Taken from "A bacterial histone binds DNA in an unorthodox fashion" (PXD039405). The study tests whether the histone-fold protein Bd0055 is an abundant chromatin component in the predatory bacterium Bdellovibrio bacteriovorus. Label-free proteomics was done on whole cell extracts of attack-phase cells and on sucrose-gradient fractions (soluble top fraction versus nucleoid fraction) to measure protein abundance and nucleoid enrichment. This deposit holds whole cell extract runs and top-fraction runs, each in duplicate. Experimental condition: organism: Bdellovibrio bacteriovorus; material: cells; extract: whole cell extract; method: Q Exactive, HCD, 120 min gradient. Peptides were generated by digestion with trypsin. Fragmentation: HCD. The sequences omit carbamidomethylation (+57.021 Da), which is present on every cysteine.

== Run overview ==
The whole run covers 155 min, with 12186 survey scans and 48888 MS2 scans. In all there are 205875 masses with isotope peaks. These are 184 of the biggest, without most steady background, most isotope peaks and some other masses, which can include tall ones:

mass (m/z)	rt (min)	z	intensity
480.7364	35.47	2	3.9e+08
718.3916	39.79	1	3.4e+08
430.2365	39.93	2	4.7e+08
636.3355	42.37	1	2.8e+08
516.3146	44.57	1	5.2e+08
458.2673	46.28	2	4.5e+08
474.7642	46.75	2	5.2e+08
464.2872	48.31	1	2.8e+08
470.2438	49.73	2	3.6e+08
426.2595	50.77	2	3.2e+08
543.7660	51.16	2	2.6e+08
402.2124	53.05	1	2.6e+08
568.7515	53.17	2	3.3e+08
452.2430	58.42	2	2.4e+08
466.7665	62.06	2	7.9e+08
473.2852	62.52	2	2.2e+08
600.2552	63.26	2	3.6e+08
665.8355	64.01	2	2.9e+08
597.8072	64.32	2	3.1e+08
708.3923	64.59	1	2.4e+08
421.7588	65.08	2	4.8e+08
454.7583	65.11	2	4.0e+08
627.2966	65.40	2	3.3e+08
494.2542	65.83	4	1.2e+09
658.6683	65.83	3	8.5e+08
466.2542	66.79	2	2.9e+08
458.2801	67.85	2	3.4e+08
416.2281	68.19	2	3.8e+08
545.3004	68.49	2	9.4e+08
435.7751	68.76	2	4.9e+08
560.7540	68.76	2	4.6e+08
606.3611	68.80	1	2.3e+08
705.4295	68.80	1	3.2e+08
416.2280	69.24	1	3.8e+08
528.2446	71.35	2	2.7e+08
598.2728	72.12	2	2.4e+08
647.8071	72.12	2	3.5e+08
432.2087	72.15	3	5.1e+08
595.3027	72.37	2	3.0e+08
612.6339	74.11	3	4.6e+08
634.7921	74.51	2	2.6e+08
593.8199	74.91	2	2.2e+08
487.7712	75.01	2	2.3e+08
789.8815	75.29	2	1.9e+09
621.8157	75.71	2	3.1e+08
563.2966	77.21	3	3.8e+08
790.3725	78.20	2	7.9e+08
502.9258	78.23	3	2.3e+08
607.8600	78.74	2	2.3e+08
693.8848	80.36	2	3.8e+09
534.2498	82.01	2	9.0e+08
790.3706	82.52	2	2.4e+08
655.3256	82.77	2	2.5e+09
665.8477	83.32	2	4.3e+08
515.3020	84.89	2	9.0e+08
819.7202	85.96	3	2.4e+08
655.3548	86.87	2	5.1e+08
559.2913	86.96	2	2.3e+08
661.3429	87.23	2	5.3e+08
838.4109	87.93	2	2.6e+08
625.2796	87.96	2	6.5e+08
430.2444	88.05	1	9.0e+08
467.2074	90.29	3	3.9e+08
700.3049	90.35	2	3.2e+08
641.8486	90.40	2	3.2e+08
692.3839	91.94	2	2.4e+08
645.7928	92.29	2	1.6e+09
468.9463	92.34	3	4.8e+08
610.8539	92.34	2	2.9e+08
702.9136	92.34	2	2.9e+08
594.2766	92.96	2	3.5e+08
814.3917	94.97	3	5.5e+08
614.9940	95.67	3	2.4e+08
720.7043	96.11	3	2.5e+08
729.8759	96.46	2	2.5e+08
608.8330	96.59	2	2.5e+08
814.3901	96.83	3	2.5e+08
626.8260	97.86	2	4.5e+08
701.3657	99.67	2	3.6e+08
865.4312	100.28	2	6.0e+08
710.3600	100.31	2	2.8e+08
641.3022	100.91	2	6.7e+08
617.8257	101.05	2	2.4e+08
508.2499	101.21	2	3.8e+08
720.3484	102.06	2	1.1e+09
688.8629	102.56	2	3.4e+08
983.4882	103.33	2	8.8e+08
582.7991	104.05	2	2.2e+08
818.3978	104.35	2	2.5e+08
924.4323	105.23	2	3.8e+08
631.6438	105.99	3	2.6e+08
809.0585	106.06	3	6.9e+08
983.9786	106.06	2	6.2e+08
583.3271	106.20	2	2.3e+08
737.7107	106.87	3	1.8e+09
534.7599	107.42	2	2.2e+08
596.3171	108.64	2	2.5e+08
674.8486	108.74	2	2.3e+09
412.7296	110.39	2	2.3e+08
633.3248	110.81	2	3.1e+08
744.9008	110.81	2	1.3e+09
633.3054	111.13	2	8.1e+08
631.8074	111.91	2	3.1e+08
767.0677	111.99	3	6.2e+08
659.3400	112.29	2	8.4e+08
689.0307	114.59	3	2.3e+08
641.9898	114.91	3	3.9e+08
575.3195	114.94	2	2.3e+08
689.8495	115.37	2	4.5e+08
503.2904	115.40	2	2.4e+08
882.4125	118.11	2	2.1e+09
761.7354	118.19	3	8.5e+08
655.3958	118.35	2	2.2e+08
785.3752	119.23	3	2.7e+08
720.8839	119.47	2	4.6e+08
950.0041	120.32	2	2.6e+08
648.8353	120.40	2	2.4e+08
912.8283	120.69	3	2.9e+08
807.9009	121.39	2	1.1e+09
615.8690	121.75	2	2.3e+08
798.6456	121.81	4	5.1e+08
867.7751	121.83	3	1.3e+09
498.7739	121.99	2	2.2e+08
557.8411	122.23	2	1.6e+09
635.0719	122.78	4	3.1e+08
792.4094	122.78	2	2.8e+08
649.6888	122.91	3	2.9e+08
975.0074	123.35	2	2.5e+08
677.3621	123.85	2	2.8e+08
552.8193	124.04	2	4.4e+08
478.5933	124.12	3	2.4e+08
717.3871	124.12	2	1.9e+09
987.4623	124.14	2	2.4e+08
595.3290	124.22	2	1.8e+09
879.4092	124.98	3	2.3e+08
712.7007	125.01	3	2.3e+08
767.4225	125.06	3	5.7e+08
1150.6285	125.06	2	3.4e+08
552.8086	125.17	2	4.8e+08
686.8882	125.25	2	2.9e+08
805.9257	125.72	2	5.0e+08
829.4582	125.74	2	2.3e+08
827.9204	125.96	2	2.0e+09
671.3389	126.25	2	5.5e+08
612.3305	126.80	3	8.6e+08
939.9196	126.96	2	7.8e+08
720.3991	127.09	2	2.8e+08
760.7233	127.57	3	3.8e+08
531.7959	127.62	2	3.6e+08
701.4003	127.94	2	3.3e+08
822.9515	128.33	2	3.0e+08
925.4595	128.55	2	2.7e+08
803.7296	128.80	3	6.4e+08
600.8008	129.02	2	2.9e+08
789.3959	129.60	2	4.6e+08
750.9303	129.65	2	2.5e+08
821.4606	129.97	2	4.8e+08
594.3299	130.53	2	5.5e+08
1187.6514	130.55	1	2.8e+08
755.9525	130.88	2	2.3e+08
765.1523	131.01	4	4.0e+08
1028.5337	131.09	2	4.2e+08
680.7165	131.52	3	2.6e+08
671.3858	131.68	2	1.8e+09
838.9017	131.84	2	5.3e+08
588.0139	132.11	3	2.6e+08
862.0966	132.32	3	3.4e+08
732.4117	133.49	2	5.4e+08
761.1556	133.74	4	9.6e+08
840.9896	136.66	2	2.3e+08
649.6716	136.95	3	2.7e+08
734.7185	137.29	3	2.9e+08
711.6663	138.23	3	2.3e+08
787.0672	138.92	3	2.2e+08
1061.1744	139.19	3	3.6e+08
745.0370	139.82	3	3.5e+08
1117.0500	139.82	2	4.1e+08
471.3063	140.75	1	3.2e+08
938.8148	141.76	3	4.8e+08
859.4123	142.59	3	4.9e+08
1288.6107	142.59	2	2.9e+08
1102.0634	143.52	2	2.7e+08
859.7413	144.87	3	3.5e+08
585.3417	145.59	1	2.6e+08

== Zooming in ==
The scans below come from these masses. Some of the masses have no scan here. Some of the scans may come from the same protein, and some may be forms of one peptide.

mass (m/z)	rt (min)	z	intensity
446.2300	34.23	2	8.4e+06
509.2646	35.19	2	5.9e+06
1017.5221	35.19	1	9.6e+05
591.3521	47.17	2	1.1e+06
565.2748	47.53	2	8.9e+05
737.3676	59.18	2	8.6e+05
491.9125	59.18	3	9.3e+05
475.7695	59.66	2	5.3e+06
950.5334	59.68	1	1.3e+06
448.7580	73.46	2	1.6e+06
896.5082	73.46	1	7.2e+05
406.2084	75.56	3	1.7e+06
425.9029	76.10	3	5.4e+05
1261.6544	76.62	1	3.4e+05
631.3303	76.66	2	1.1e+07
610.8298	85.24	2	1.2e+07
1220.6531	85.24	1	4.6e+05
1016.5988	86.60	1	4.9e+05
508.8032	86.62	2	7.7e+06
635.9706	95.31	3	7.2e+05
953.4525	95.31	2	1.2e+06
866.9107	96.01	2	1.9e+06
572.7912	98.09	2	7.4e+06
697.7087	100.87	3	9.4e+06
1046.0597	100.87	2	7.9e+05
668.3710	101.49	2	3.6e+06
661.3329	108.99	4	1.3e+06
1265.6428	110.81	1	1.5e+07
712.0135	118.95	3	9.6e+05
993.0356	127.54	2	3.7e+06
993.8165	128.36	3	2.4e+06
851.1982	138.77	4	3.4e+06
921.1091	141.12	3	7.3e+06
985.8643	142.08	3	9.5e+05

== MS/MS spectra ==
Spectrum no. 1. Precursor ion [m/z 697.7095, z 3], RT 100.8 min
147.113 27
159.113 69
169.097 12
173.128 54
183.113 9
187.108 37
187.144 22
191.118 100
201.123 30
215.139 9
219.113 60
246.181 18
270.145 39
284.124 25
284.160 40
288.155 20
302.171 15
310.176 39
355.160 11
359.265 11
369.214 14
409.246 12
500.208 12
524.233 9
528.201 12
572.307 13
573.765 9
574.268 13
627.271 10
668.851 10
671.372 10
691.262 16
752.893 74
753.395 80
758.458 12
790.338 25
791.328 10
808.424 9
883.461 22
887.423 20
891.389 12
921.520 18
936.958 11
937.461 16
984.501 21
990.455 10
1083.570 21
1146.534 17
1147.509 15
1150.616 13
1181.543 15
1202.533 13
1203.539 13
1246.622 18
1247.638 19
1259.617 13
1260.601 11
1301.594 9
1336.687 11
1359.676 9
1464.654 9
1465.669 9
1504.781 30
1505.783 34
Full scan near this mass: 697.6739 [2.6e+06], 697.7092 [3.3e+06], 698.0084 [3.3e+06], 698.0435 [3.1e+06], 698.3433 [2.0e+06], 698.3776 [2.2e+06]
Putative IDs:
1) SVTVTVPADATQYHYVIVK | almost certain, 99%
Peak identities: {"147.113": "y1 +K", "246.181": "y2 +V", "359.265": "y3 +I", "758.458": "y6 +HYV", "921.520": "y7 +Y", "1150.616": "y9 +TQ", "1336.687": "y11 +DA", "668.851": "y11++", "1504.781": "y13 +PA", "752.893": "y13++", "187.108": "b2 +SV", "288.155": "b3 +T", "169.097": "b2-H2O", "270.145": "b3-H2O", "369.214": "b4-H2O", "159.113": "a2", "284.124": "int PAD", "284.160": "int TVT-H2O", "302.171": "int TVT", "355.160": "int PADA", "753.395": "y13++ M+1", "1505.783": "y13 M+1"}
Likely interfering peptide: AFVSSDTHYVTPDVYVYK/3 at m/z 697.67, with b2 219.113, y2 310.176, y3 409.246, y4 572.307, y5 671.372, y7 883.461, y8 984.501, y9 1083.570

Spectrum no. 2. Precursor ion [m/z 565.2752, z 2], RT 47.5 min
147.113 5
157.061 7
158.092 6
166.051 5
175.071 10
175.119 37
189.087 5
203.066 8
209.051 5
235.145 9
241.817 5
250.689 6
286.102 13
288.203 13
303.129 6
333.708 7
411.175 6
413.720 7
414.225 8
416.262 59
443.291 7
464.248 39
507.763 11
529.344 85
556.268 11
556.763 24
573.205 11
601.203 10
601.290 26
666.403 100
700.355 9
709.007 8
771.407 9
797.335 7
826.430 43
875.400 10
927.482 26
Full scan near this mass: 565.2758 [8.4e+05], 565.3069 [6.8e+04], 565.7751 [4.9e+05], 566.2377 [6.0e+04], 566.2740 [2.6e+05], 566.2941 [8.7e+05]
Putative IDs:
1) DSTCHIQIR | almost certain, 99%
Peak identities: {"175.119": "y1 +R", "288.203": "y2 +I", "416.262": "y3 +Q", "529.344": "y4 +I", "666.403": "y5 +H", "333.708": "y5++", "826.430": "y6 +C", "413.720": "y6++", "927.482": "y7 +T", "464.248": "y7++", "507.763": "y8++ +S", "203.066": "b2 +DS", "601.203": "b5 +TCH", "158.092": "y1-NH3", "286.102": "b3-H2O", "175.071": "a2", "573.205": "a5", "556.268": "precursor-H2O++", "556.763": "precursor-NH3++", "189.087": "int ST"}

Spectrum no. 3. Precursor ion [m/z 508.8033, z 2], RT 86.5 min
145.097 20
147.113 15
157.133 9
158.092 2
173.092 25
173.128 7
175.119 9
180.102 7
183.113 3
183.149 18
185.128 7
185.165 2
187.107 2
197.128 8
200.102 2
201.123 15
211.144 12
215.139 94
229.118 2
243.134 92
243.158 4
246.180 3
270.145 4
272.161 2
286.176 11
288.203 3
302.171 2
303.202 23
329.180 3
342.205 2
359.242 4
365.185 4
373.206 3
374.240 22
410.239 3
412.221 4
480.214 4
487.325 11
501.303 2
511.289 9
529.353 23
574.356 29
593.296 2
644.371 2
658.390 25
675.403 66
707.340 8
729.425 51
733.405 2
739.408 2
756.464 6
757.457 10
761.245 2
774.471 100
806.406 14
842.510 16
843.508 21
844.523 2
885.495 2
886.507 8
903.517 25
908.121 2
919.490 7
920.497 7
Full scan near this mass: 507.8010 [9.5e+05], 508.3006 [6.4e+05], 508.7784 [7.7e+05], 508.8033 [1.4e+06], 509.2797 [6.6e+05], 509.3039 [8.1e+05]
Putative IDs:
1) LEVTSLAGVK | almost certain, 99%
Peak identities: {"147.113": "y1 +K", "246.180": "y2 +V", "303.202": "y3 +G", "374.240": "y4 +A", "487.325": "y5 +L", "574.356": "y6 +S", "675.403": "y7 +T", "774.471": "y8 +V", "903.517": "y9 +E", "243.134": "b2 +LE", "342.205": "b3 +V", "286.176": "y3-NH3", "756.464": "y8-H2O", "885.495": "y9-H2O", "215.139": "a2", "157.133": "int LA-CO", "173.128": "int VT-CO", "183.113": "int VT-H2O", "185.128": "int LA", "201.123": "int VT", "229.118": "int EV", "272.161": "int SLA", "302.171": "int TSL", "329.180": "int SLAG", "373.206": "int TSLA"}

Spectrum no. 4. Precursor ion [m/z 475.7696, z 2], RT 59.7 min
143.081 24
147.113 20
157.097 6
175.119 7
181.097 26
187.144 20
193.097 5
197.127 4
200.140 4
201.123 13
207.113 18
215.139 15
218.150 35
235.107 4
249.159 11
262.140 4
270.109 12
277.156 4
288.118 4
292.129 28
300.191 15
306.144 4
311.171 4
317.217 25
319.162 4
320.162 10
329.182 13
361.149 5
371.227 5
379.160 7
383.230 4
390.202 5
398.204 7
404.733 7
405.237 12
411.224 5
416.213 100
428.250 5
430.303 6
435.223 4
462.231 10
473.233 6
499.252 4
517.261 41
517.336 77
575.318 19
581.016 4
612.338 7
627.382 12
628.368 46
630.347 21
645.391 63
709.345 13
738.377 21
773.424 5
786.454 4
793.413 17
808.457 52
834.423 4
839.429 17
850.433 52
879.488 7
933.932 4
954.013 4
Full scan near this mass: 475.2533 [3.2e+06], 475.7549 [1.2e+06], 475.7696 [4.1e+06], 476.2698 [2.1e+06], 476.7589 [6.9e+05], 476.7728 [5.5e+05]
Putative IDs:
1) AAYQSLVAK | almost certain, 99%
Peak identities: {"147.113": "y1 +K", "218.150": "y2 +A", "317.217": "y3 +V", "430.303": "y4 +L", "517.336": "y5 +S", "645.391": "y6 +Q", "808.457": "y7 +Y", "404.733": "y7++", "879.488": "y8 +A", "143.081": "b2 +AA", "306.144": "b3 +Y", "200.140": "y2-H2O", "201.123": "y2-NH3", "300.191": "y3-NH3", "627.382": "y6-H2O", "628.368": "y6-NH3", "311.171": "int QSL-H2O", "329.182": "int QSL", "361.149": "int YQS-H2O", "371.227": "int SLVA", "379.160": "int YQS", "428.250": "int QSLV"}
Likely interfering peptide: VGYLTPGDK/2 at m/z 475.25, with b2 157.097, y2 262.140, y3 319.162, b3 320.162, y4 416.213, y5 517.261, y6 630.347, y7 793.413, y8 850.433

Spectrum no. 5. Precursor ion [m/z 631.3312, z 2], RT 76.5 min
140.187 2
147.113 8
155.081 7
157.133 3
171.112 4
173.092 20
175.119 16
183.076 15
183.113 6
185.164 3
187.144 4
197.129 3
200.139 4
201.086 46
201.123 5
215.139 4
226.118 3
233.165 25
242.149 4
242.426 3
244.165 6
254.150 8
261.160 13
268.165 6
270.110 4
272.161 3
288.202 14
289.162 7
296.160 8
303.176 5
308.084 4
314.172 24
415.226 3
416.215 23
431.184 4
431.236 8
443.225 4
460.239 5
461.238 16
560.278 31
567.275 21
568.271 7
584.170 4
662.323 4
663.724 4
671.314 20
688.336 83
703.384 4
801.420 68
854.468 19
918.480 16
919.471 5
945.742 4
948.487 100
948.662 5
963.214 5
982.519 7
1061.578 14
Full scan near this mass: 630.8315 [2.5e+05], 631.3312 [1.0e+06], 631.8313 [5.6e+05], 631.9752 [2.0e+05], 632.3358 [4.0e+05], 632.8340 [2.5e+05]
Putative IDs:
1) EAIFIQEQQR | almost certain, 99%
Peak identities: {"175.119": "y1 +R", "303.176": "y2 +Q", "431.236": "y3 +Q", "560.278": "y4 +E", "688.336": "y5 +Q", "801.420": "y6 +I", "948.487": "y7 +F", "1061.578": "y8 +I", "201.086": "b2 +EA", "314.172": "b3 +I", "461.238": "b4 +F", "671.314": "y5-NH3", "183.076": "b2-H2O", "296.160": "b3-H2O", "443.225": "b4-H2O", "173.092": "a2", "233.165": "int IF-CO", "242.149": "int IQ", "261.160": "int IF"}

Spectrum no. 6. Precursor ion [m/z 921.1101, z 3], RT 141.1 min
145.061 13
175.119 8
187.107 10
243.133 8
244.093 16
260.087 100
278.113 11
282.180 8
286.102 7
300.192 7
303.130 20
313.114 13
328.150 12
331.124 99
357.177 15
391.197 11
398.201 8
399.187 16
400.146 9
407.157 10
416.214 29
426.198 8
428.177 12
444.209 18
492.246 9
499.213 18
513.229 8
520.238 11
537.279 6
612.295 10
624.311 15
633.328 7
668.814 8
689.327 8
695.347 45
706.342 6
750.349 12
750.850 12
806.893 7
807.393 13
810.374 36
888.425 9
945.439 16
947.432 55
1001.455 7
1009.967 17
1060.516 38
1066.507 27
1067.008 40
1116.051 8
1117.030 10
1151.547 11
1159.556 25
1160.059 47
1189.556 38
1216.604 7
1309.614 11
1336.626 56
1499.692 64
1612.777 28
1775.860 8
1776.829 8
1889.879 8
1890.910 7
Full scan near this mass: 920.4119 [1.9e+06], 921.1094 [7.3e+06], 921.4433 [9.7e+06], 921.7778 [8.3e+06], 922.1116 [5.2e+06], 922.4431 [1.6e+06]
Putative IDs:
1) SGDAISVLENYLYFELHDASFQSR | almost certain, 99%
Peak identities: {"175.119": "y1 +R", "537.279": "y4 +FQS", "624.311": "y5 +S", "695.347": "y6 +A", "810.374": "y7 +D", "947.432": "y8 +H", "1060.516": "y9 +L", "1189.556": "y10 +E", "1336.626": "y11 +F", "668.814": "y11++", "1499.692": "y12 +Y", "750.349": "y12++", "1612.777": "y13 +L", "806.893": "y13++", "888.425": "y14++ +Y", "1889.879": "y15 +N", "945.439": "y15++", "1009.967": "y16++ +E", "1066.507": "y17++ +L", "1116.051": "y18++ +V", "1159.556": "y19++ +S", "145.061": "b2 +SG", "260.087": "b3 +D", "331.124": "b4 +A", "444.209": "b5 +I", "1001.455": "y16-NH3++", "313.114": "b4-H2O", "426.198": "b5-H2O", "513.229": "b6-H2O", "612.295": "b7-H2O", "303.130": "a4", "416.214": "a5", "187.107": "int SV", "243.133": "int LE", "244.093": "int EN", "278.113": "int NY", "282.180": "int ISV-H2O", "300.192": "int ISV", "357.177": "int LEN", "391.197": "int NYL", "407.157": "int ENY", "520.238": "int LENY", "750.850": "y12++ M+1", "807.393": "y13++ M+1", "1067.008": "y17++ M+1", "1160.059": "y19++ M+1"}

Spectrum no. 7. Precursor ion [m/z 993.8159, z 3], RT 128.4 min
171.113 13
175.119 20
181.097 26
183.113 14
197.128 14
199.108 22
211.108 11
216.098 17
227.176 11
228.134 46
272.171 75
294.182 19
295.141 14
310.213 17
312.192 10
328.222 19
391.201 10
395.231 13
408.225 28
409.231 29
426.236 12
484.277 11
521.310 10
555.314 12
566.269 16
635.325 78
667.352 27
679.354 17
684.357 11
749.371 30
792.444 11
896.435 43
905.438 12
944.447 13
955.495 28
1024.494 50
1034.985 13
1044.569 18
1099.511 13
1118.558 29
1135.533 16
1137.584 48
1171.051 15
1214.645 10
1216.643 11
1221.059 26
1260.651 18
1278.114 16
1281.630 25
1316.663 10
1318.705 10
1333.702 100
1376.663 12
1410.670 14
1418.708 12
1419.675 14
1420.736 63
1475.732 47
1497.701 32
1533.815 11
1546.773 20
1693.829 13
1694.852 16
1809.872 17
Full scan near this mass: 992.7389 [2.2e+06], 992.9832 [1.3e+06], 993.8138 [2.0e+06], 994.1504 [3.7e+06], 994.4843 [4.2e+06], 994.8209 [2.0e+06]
Putative IDs:
1) INPTITAAEMEDCLSPVLQFNPEHPR | almost certain, 99%
Peak identities: {"175.119": "y1 +R", "272.171": "y2 +P", "409.231": "y3 +H", "635.325": "y5 +PE", "749.371": "y6 +N", "896.435": "y7 +F", "1024.494": "y8 +Q", "1137.584": "y9 +L", "1333.702": "y11 +PV", "667.352": "y11++", "1420.736": "y12 +S", "1533.815": "y13 +L", "1693.829": "y14 +C", "1034.985": "y17++ +MED", "1099.511": "y18++ +E", "1221.059": "y21++ +TAA", "1376.663": "y24++ +PTI", "228.134": "b2 +IN", "426.236": "b4 +PT", "1316.663": "y11-NH3", "211.108": "b2-NH3", "408.225": "b4-H2O", "521.310": "b5-H2O", "171.113": "int PT-CO", "181.097": "int PT-H2O", "197.128": "int PV", "199.108": "int PT", "294.182": "int PTI-H2O", "310.213": "int PVL", "312.192": "int PTI", "484.277": "int PTITA", "555.314": "int PTITAA"}

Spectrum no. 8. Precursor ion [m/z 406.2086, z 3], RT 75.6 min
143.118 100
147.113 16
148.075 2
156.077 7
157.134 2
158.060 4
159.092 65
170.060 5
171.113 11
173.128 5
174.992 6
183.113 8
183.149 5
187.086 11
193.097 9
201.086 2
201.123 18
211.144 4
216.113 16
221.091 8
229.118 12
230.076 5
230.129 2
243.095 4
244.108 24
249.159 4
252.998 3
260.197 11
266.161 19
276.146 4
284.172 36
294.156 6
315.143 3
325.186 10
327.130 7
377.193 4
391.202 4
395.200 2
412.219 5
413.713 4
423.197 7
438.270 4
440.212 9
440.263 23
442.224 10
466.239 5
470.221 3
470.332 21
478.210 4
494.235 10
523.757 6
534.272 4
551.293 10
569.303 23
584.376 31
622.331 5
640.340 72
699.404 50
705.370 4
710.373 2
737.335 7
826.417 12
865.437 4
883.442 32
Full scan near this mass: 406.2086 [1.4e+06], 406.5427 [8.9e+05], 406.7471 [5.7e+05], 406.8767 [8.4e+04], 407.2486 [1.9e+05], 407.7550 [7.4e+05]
Putative IDs:
1) GLYGWAEGVHK | almost certain, 99%
Peak identities: {"147.113": "y1 +K", "284.172": "y2 +H", "440.263": "y4 +GV", "569.303": "y5 +E", "640.340": "y6 +A", "826.417": "y7 +W", "413.713": "y7++", "883.442": "y8 +G", "442.224": "y8++", "523.757": "y9++ +Y", "171.113": "b2 +GL", "391.202": "b4 +YG", "266.161": "y2-H2O", "551.293": "y5-H2O", "622.331": "y6-H2O", "865.437": "y8-H2O", "143.118": "a2", "193.097": "int YG-CO", "201.086": "int AE", "216.113": "int GW-CO", "221.091": "int YG", "244.108": "int GW", "294.156": "int GVH", "315.143": "int GWA", "423.197": "int EGVH", "478.210": "int YGWA", "159.092": "imm. W"}
Likely interfering peptide: LDNPILK/2 at m/z 406.75, with b2 229.118, y2 260.197, b4 440.212, y4 470.332, y5 584.376, y6 699.404

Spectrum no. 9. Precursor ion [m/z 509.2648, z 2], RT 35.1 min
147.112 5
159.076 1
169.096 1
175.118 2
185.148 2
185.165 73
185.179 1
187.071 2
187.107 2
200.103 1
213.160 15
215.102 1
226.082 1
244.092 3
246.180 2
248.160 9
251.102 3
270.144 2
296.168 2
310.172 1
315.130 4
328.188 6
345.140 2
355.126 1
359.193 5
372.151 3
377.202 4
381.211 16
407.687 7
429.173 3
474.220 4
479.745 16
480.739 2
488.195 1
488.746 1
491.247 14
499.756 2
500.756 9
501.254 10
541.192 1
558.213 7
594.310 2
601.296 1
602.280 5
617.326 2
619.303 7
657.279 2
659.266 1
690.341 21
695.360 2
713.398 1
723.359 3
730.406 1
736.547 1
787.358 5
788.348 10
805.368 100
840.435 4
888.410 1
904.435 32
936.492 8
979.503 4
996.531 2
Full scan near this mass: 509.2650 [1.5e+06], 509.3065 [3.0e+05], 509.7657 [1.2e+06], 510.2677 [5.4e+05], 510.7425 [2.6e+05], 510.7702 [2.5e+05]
Putative IDs:
1) IVDAQNETK | almost certain, 99%
Peak identities: {"147.112": "y1 +K", "248.160": "y2 +T", "377.202": "y3 +E", "491.247": "y4 +N", "619.303": "y5 +Q", "690.341": "y6 +A", "805.368": "y7 +D", "904.435": "y8 +V", "213.160": "b2 +IV", "328.188": "b3 +D", "359.193": "y3-H2O", "474.220": "y4-NH3", "601.296": "y5-H2O", "602.280": "y5-NH3", "787.358": "y7-H2O", "788.348": "y7-NH3", "310.172": "b3-H2O", "381.211": "b4-H2O", "185.165": "a2", "159.076": "int DA-CO", "187.071": "int DA", "187.107": "int VD-CO", "200.103": "int AQ", "215.102": "int VD", "226.082": "int NE-H2O", "244.092": "int NE", "315.130": "int DAQ", "345.140": "int NET", "372.151": "int QNE", "429.173": "int DAQN"}

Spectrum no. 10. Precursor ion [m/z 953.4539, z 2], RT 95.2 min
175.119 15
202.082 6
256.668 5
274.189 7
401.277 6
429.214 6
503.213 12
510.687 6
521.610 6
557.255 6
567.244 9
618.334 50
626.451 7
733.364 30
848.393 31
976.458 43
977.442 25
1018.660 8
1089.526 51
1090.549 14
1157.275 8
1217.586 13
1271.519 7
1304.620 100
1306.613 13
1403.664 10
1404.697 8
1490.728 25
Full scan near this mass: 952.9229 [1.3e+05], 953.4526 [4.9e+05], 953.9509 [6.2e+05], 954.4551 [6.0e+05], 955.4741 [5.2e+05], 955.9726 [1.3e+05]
Putative IDs:
1) ATENSVSQLQDDGTWVR | almost certain, 99%
Peak identities: {"175.119": "y1 +R", "274.189": "y2 +V", "618.334": "y5 +GTW", "733.364": "y6 +D", "848.393": "y7 +D", "976.458": "y8 +Q", "1089.526": "y9 +L", "1217.586": "y10 +Q", "1304.620": "y11 +S", "1403.664": "y12 +V", "1490.728": "y13 +S", "503.213": "b5", "1271.519": "b12-NH3", "202.082": "int NS"}

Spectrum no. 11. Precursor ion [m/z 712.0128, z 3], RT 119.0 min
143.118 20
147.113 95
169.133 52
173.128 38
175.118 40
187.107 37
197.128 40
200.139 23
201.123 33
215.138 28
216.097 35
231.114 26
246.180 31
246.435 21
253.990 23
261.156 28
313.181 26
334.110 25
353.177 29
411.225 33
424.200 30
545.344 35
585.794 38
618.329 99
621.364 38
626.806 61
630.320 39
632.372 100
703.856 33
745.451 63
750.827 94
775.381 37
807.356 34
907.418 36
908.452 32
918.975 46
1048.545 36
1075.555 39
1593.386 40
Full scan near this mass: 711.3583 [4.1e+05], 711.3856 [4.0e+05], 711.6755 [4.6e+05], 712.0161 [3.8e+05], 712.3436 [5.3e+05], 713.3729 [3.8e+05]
Putative IDs: no reliable match

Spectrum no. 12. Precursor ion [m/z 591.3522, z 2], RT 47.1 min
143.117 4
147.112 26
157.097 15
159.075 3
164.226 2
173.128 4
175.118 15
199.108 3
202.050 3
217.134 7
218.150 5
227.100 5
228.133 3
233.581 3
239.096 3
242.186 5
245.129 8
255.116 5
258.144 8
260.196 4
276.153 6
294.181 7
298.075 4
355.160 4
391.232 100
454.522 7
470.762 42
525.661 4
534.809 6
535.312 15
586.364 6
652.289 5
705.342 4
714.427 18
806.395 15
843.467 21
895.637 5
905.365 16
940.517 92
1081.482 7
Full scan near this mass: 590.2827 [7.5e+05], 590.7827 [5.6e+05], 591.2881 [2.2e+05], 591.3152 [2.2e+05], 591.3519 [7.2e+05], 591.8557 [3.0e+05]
Putative IDs:
1) LKPEQQALVR | almost certain, 99%
Peak identities: {"175.118": "y1 +R", "586.364": "y5", "714.427": "y6 +Q", "843.467": "y7 +E", "940.517": "y8 +P", "470.762": "y8++", "534.809": "y9++ +K", "242.186": "b2 +LK", "355.160": "int PEQ"}

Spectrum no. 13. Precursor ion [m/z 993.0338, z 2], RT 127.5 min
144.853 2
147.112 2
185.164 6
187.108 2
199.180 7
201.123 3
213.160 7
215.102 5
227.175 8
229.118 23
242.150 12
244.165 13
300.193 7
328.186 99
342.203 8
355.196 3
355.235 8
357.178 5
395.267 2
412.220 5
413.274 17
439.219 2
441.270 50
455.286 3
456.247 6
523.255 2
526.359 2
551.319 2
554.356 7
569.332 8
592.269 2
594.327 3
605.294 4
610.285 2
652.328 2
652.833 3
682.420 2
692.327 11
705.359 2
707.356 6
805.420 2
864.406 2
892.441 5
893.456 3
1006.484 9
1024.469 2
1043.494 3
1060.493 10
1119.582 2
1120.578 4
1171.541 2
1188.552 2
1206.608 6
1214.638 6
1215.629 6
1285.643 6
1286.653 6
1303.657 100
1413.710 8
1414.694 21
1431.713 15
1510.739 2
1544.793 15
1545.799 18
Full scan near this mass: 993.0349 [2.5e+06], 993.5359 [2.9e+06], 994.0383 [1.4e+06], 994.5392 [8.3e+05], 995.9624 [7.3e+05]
Putative IDs:
1) IDVIIQPSLNSLSTMEPK | almost certain, 99%
Peak identities: {"147.112": "y1 +K", "244.165": "y2 +P", "605.294": "y5 +TME", "692.327": "y6 +S", "805.420": "y7 +L", "892.441": "y8 +S", "1006.484": "y9 +N", "1119.582": "y10 +L", "1206.608": "y11 +S", "1303.657": "y12 +P", "652.328": "y12++", "1431.713": "y13 +Q", "1544.793": "y14 +I", "229.118": "b2 +ID", "328.186": "b3 +V", "441.270": "b4 +I", "554.356": "b5 +I", "682.420": "b6 +Q", "355.196": "y3-H2O", "1285.643": "y12-H2O", "1413.710": "y13-H2O", "1414.694": "y13-NH3", "707.356": "y13-H2O++", "201.123": "a2", "300.193": "a3", "413.274": "a4", "526.359": "a5", "185.164": "int VI-CO", "187.108": "int DV-CO", "199.180": "int II-CO", "213.160": "int VI", "215.102": "int DV", "227.175": "int II", "242.150": "int IQ", "355.235": "int IIQ", "412.220": "int PSLN", "652.833": "y12++ M+1", "1286.653": "y12-H2O M+1", "1545.799": "y14 M+1"}

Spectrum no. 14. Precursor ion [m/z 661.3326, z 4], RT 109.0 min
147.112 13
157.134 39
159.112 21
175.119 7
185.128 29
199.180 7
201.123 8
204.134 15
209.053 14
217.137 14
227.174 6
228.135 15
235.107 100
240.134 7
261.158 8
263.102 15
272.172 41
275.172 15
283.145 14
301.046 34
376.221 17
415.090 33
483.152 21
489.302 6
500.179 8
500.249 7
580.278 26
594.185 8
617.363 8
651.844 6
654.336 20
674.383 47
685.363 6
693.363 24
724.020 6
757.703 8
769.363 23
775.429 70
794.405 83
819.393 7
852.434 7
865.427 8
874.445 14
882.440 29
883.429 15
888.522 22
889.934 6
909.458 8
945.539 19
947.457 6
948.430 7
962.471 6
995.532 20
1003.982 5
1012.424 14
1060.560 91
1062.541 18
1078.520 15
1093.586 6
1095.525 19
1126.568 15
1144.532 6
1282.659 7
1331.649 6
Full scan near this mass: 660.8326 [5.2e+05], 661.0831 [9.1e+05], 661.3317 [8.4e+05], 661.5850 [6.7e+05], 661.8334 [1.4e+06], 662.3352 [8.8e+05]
Putative IDs:
1) LASVTYIDHSVGDGVMLLDHQQNK with an M+2 precursor | highly likely, 90%
Peak identities: {"147.112": "y1 +K", "261.158": "y2 +N", "654.336": "y5 +HQQ", "769.363": "y6 +D", "882.440": "y7 +L", "995.532": "y8 +L", "1126.568": "y9 +M", "1282.659": "y11 +GV", "819.393": "y22+++", "185.128": "b2 +LA", "1062.541": "b20++", "500.249": "y4-NH3", "865.427": "y7-NH3", "157.134": "a2"}

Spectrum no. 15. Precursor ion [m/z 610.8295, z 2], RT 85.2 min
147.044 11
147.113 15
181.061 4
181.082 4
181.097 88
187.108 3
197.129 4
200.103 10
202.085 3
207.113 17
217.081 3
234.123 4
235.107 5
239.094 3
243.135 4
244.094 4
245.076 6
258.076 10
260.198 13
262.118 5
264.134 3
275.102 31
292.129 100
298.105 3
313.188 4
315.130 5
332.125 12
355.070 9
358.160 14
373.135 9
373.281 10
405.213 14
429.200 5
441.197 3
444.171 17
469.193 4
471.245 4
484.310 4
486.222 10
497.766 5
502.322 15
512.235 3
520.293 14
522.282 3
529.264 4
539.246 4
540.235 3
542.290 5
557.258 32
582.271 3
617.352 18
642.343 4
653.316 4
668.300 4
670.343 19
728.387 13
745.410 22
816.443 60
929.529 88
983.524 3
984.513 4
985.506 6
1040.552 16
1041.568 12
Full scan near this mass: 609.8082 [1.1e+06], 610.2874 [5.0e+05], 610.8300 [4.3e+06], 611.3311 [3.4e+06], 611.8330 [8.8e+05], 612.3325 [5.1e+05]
Putative IDs:
1) YQLAQDEIIK | almost certain, 99%
Peak identities: {"147.113": "y1 +K", "260.198": "y2 +I", "373.281": "y3 +I", "502.322": "y4 +E", "617.352": "y5 +D", "745.410": "y6 +Q", "816.443": "y7 +A", "929.529": "y8 +L", "292.129": "b2 +YQ", "405.213": "b3 +L", "484.310": "y4-H2O", "728.387": "y6-NH3", "1040.552": "y9-NH3", "520.293": "y9-H2O++", "275.102": "b2-NH3", "264.134": "a2", "200.103": "int AQ", "217.081": "int DE-CO", "243.135": "int EI", "244.094": "int QD", "245.076": "int DE", "313.188": "int QLA", "315.130": "int AQD", "358.160": "int DEI", "373.135": "int QDE", "444.171": "int AQDE", "471.245": "int DEII", "486.222": "int QDEI"}

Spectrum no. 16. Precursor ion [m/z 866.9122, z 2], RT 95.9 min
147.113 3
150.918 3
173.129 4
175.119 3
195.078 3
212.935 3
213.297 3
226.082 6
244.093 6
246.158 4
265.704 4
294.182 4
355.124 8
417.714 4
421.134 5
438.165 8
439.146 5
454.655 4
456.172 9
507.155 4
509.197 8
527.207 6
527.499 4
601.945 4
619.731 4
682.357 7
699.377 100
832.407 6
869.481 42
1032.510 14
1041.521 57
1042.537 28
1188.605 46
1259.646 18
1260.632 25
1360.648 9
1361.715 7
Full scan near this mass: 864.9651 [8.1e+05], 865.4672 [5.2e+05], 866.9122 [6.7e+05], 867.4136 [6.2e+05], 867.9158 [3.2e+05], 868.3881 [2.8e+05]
Putative IDs:
1) ENETAFGDGIPVEQAR | almost certain, 99%
Peak identities: {"175.119": "y1 +R", "246.158": "y2 +A", "699.377": "y6", "869.481": "y8 +GI", "1041.521": "y10 +GD", "1188.605": "y11 +F", "1259.646": "y12 +A", "244.093": "b2 +EN", "682.357": "y6-NH3", "226.082": "b2-H2O", "355.124": "b3-H2O", "456.172": "b4-H2O", "527.207": "b5-H2O"}

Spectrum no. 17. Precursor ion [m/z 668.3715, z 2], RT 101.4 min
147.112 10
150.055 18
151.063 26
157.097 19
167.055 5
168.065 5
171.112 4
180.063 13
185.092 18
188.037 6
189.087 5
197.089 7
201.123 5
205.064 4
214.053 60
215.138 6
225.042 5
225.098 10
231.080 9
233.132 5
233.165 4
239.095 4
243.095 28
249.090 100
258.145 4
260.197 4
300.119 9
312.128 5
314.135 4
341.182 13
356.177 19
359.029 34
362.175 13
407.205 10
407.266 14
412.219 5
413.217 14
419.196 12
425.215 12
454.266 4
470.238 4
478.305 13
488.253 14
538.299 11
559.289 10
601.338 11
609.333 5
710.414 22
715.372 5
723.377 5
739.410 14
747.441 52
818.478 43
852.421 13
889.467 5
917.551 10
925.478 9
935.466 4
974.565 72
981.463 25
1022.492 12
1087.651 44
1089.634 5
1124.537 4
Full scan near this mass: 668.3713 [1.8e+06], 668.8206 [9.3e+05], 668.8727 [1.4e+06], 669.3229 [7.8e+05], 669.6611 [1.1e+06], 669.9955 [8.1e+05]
Putative IDs:
1) TM[+15.9949]IGVAPTAAFIK | almost certain, 99%
Peak identities: {"147.112": "y1 +K", "260.197": "y2 +I", "407.266": "y3 +F", "478.305": "y4 +A", "747.441": "y7 +PTA", "818.478": "y8 +A", "917.551": "y9 +V", "974.565": "y10 +G", "1087.651": "y11 +I", "249.090": "b2 +TM[+15.9949]", "362.175": "b3 +I", "419.196": "b4 +G", "609.333": "y12-NH3++", "185.092": "b2-CH4SO", "231.080": "b2-H2O", "454.266": "b5-CH4SO", "157.097": "int GV", "171.112": "int IG", "341.182": "int APTA", "488.253": "int PTAAF", "601.338": "int PTAAFI"}

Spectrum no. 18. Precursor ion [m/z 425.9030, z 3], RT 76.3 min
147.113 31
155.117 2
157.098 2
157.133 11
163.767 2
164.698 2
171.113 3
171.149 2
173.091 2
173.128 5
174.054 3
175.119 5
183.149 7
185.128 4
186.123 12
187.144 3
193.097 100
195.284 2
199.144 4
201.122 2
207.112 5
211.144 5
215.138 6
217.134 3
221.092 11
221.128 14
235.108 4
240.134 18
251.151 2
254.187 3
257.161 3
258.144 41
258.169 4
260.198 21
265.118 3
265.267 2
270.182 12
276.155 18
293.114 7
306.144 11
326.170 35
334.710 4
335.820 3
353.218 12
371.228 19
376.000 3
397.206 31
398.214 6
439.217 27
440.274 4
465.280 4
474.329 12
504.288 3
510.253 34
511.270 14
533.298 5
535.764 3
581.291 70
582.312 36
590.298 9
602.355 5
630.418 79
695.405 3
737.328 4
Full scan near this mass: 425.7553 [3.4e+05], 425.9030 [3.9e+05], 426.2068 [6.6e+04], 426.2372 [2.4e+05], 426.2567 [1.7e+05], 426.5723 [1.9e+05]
Putative IDs:
1) GKPLDAIAAYEK | almost certain, 99%
Peak identities: {"147.113": "y1 +K", "276.155": "y2 +E", "439.217": "y3 +Y", "510.253": "y4 +A", "581.291": "y5 +A", "186.123": "b2 +GK", "695.405": "b7", "258.144": "y2-H2O", "306.144": "int AAY", "326.170": "int PLD", "397.206": "int PLDA"}

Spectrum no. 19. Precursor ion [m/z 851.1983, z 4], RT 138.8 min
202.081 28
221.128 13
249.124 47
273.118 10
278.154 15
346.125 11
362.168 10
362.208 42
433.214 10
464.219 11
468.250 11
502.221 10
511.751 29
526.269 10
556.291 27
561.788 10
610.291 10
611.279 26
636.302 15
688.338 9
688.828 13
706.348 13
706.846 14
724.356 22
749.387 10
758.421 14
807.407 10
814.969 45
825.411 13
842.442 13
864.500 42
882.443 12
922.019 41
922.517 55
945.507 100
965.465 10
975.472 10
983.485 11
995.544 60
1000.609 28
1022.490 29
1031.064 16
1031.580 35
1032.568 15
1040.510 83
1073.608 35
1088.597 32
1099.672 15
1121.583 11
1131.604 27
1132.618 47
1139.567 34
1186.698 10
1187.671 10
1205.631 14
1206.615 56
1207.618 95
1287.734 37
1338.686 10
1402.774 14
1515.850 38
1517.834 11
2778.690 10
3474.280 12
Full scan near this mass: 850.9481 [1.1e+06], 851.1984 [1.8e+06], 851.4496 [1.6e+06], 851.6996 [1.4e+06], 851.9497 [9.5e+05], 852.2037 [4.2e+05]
Putative IDs:
1) LTDSHGLTGTGVSNAFDVILDTIKPVITAGEMK with an M+1 precursor | almost certain, 99%
Peak identities: {"278.154": "y2 +MK", "464.219": "y4 +GE", "636.302": "y6 +TA", "749.387": "y7 +I", "945.507": "y9 +PV", "1073.608": "y10 +K", "1186.698": "y11 +I", "1287.734": "y12 +T", "1402.774": "y13 +D", "468.250": "y13+++", "1515.850": "y14 +L", "758.421": "y14++", "814.969": "y15++ +I", "864.500": "y16++ +V", "922.019": "y17++ +D", "995.544": "y18++ +F", "1031.064": "y19++ +A", "1131.604": "y21++ +SN", "611.279": "b6", "724.356": "b7 +L", "825.411": "b8 +T", "882.443": "b9 +G", "983.485": "b10 +T", "1040.510": "b11 +G", "1139.567": "b12 +V", "706.348": "b15++ +SNA", "807.407": "b8-H2O", "965.465": "b10-H2O", "1022.490": "b11-H2O", "511.751": "b11-H2O++", "202.081": "int SN", "273.118": "int SNA", "706.846": "b15++ M+1", "922.517": "y17++ M+1"}

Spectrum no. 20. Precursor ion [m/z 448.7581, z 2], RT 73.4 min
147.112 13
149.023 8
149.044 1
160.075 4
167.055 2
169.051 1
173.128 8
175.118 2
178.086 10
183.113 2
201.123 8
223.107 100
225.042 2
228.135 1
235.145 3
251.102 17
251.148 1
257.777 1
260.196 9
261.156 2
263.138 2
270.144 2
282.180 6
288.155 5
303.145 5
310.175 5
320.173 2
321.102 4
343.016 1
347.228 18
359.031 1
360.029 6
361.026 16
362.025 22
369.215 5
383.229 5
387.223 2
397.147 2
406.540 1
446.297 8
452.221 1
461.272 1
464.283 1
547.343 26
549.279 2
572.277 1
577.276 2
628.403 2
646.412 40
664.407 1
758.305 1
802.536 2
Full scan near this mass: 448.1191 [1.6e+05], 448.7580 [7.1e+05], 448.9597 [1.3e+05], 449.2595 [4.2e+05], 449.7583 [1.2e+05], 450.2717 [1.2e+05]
Putative IDs:
1) SYVTVSLK | almost certain, 99%
Peak identities: {"147.112": "y1 +K", "260.196": "y2 +L", "347.228": "y3 +S", "446.297": "y4 +V", "547.343": "y5 +T", "646.412": "y6 +V", "251.102": "b2 +SY", "628.403": "y6-H2O", "223.107": "a2", "173.128": "int VT-CO", "183.113": "int VT-H2O", "201.123": "int VT", "235.145": "int YV-CO", "263.138": "int YV", "270.144": "int TVS-H2O", "288.155": "int TVS", "387.223": "int VTVS"}

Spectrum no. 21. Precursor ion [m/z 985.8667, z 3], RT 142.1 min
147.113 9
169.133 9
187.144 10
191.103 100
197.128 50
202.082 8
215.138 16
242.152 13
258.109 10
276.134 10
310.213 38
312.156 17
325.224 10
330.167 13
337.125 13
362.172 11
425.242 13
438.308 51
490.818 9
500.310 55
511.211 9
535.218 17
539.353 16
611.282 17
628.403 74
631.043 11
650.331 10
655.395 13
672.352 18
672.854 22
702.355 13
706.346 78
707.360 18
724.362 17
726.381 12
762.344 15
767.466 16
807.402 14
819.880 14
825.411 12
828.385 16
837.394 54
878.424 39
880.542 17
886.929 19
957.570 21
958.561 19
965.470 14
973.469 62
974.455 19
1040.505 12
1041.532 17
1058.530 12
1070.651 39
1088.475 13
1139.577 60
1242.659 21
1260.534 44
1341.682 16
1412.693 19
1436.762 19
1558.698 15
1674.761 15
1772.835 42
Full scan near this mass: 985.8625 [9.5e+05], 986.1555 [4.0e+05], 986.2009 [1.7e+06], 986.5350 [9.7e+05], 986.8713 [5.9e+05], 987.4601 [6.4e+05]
Putative IDs:
1) LTDSHGLTGTGVSNAFDVILDTIKPVITA | highly likely, 90%
Peak identities: {"191.103": "y2 +TA", "500.310": "y5 +PVI", "628.403": "y6 +K", "957.570": "y9 +DTI", "1070.651": "y10 +L", "215.138": "b2 +LT", "330.167": "b3 +D", "611.282": "b6 +SHG", "724.362": "b7 +L", "825.411": "b8 +T", "1040.505": "b11 +GTG", "1139.577": "b12 +V", "706.346": "b15++ +SNA", "837.394": "b17++ +FD", "1772.835": "b18 +V", "886.929": "b18++", "197.128": "b2-H2O", "312.156": "b3-H2O", "807.402": "b8-H2O", "965.470": "b10-H2O", "828.385": "b17-H2O++", "878.424": "b18-NH3++", "187.144": "a2", "202.082": "int SN", "310.213": "int PVI", "325.224": "int KPV", "362.172": "int FDV", "438.308": "int IKPV"}

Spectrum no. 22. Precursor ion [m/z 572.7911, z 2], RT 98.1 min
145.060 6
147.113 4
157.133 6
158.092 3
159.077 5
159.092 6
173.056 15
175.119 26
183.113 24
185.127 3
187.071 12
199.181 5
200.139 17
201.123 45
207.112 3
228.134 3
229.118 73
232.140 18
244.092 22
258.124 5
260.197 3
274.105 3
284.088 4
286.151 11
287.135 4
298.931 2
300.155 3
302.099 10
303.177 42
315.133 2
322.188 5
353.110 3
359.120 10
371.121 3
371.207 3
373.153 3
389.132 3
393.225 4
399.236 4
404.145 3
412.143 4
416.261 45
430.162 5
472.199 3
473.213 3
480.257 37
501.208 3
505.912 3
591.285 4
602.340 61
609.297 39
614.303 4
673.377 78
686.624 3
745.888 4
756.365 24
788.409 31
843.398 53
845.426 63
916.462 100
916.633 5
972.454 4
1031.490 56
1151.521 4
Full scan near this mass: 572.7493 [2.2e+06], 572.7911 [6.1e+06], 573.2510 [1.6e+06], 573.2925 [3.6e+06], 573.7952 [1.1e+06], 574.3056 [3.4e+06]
Putative IDs:
1) LDAGDAWIAGR | almost certain, 99%
Peak identities: {"175.119": "y1 +R", "232.140": "y2 +G", "303.177": "y3 +A", "416.261": "y4 +I", "602.340": "y5 +W", "673.377": "y6 +A", "788.409": "y7 +D", "845.426": "y8 +G", "916.462": "y9 +A", "1031.490": "y10 +D", "229.118": "b2 +LD", "300.155": "b3 +A", "472.199": "b5 +GD", "158.092": "y1-NH3", "286.151": "y3-NH3", "399.236": "y4-NH3", "201.123": "a2", "157.133": "int IA-CO", "159.077": "int DA-CO", "185.127": "int IA", "187.071": "int DA", "244.092": "int DAG", "258.124": "int AW", "359.120": "int DAGD", "371.207": "int AWI", "373.153": "int DAW", "159.092": "imm. W"}
Likely interfering peptide: DGESFESAFR/2 at m/z 572.75, with b2 173.056, b3 302.099, y2 322.188, b4 389.132, y3 393.225, y4 480.257, y5 609.297, y6 756.365, y7 843.398

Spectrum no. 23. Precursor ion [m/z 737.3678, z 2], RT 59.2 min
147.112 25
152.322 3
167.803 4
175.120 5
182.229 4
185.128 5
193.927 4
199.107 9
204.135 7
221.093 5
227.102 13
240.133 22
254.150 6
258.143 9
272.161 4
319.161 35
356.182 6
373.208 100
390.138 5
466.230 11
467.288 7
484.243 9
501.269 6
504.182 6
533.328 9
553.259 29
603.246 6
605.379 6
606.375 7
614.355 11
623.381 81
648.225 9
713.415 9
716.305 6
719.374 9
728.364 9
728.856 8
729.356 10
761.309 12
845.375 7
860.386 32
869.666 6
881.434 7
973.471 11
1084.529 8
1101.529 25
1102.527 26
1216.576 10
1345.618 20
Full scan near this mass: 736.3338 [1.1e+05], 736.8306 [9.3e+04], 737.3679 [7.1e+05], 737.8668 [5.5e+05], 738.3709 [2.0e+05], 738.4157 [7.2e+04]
Putative IDs:
1) KEDCDIVLQPEK | almost certain, 99%
Peak identities: {"147.112": "y1 +K", "373.208": "y3 +PE", "501.269": "y4 +Q", "614.355": "y5 +L", "713.415": "y6 +V", "1216.576": "y10", "1345.618": "y11 +E", "258.143": "b2 +KE", "648.225": "b5 +DCD", "761.309": "b6 +I", "860.386": "b7 +V", "973.471": "b8 +L", "1101.529": "b9 +Q", "356.182": "y3-NH3", "484.243": "y4-NH3", "1084.529": "y9-NH3", "240.133": "b2-H2O", "728.364": "precursor-H2O++", "728.856": "precursor-NH3++", "199.107": "int PE-CO", "227.102": "int PE", "729.356": "precursor-NH3++ M+1", "1102.527": "b9 M+1"}

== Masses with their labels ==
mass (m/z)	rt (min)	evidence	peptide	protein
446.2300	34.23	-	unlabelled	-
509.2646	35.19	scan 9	IVDAQNETK	FHA domain-containing protein (Q6MQJ2)
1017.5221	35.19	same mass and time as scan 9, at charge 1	IVDAQNETK	FHA domain-containing protein (Q6MQJ2)
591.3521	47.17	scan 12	LKPEQQALVR	FHA domain-containing protein (Q6MQJ2)
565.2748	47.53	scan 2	DSTCHIQIR	FHA domain-containing protein (Q6MQJ2)
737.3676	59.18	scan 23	KEDCDIVLQPEK	FHA domain-containing protein (Q6MQJ2)
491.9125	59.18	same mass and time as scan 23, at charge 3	KEDCDIVLQPEK	FHA domain-containing protein (Q6MQJ2)
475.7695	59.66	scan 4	AAYQSLVAK	FHA domain-containing protein (Q6MQJ2)
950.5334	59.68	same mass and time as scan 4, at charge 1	AAYQSLVAK	FHA domain-containing protein (Q6MQJ2)
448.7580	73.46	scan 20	SYVTVSLK	Putative hemagglutinin/hemolysin-related protein (Q6MR86)
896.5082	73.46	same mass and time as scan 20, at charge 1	SYVTVSLK	Putative hemagglutinin/hemolysin-related protein (Q6MR86)
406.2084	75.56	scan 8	GLYGWAEGVHK	FHA domain-containing protein (Q6MQJ2)
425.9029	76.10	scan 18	GKPLDAIAAYEK	FHA domain-containing protein (Q6MQJ2)
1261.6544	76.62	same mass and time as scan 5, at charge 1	EAIFIQEQQR	FHA domain-containing protein (Q6MQJ2)
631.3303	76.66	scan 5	EAIFIQEQQR	FHA domain-containing protein (Q6MQJ2)
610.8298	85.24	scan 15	YQLAQDEIIK	FHA domain-containing protein (Q6MQJ2)
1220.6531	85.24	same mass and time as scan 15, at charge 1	YQLAQDEIIK	FHA domain-containing protein (Q6MQJ2)
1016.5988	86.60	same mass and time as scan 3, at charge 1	LEVTSLAGVK	Putative hemagglutinin/hemolysin-related protein (Q6MR86)
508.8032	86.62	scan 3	LEVTSLAGVK	Putative hemagglutinin/hemolysin-related protein (Q6MR86)
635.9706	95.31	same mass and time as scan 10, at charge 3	ATENSVSQLQDDGTWVR	Putative hemagglutinin/hemolysin-related protein (Q6MR86)
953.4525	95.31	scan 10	ATENSVSQLQDDGTWVR	Putative hemagglutinin/hemolysin-related protein (Q6MR86)
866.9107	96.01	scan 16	ENETAFGDGIPVEQAR	Putative hemagglutinin/hemolysin-related protein (Q6MR86)
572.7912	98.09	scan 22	LDAGDAWIAGR	FHA domain-containing protein (Q6MQJ2)
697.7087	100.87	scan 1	SVTVTVPADATQYHYVIVK	Putative hemagglutinin/hemolysin-related protein (Q6MR86)
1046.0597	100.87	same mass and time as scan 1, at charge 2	SVTVTVPADATQYHYVIVK	Putative hemagglutinin/hemolysin-related protein (Q6MR86)
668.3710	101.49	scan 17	TM[+15.9949]IGVAPTAAFIK	FHA domain-containing protein (Q6MQJ2)
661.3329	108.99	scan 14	LASVTYIDHSVGDGVMLLDHQQNK with an M+2 precursor	Putative hemagglutinin/hemolysin-related protein (Q6MR86)
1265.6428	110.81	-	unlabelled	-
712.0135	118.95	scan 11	unlabelled	-
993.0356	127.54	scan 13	IDVIIQPSLNSLSTMEPK	Putative hemagglutinin/hemolysin-related protein (Q6MR86)
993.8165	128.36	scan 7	INPTITAAEMEDCLSPVLQFNPEHPR	FHA domain-containing protein (Q6MQJ2)
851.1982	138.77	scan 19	LTDSHGLTGTGVSNAFDVILDTIKPVITAGEMK with an M+1 precursor	Putative hemagglutinin/hemolysin-related protein (Q6MR86)
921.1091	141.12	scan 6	SGDAISVLENYLYFELHDASFQSR	FHA domain-containing protein (Q6MQJ2)
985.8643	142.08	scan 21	LTDSHGLTGTGVSNAFDVILDTIKPVITA	Putative hemagglutinin/hemolysin-related protein (Q6MR86)

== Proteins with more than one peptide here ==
- Scans 1, 3, 10, 13, 14, 16, 19, 20 and 21: 9 peptides of Putative hemagglutinin/hemolysin-related protein (Bd0209, Q6MR86). These scans cover residues 70-87, 116-125, 254-272, 609-641, 654-661, 945-960, 1178-1194 and 1265-1288 of its 1617 residues.
- Scans 2, 4, 5, 6, 7, 8, 9, 12, 15, 17, 18, 22 and 23: 13 peptides of FHA domain-containing protein (Bd0474, Q6MQJ2). These scans cover residues 29-40, 133-154, 159-178, 224-247, 365-374, 389-398, 418-427, 454-479, 502-510, 513-523 and 525-536 of its 674 residues.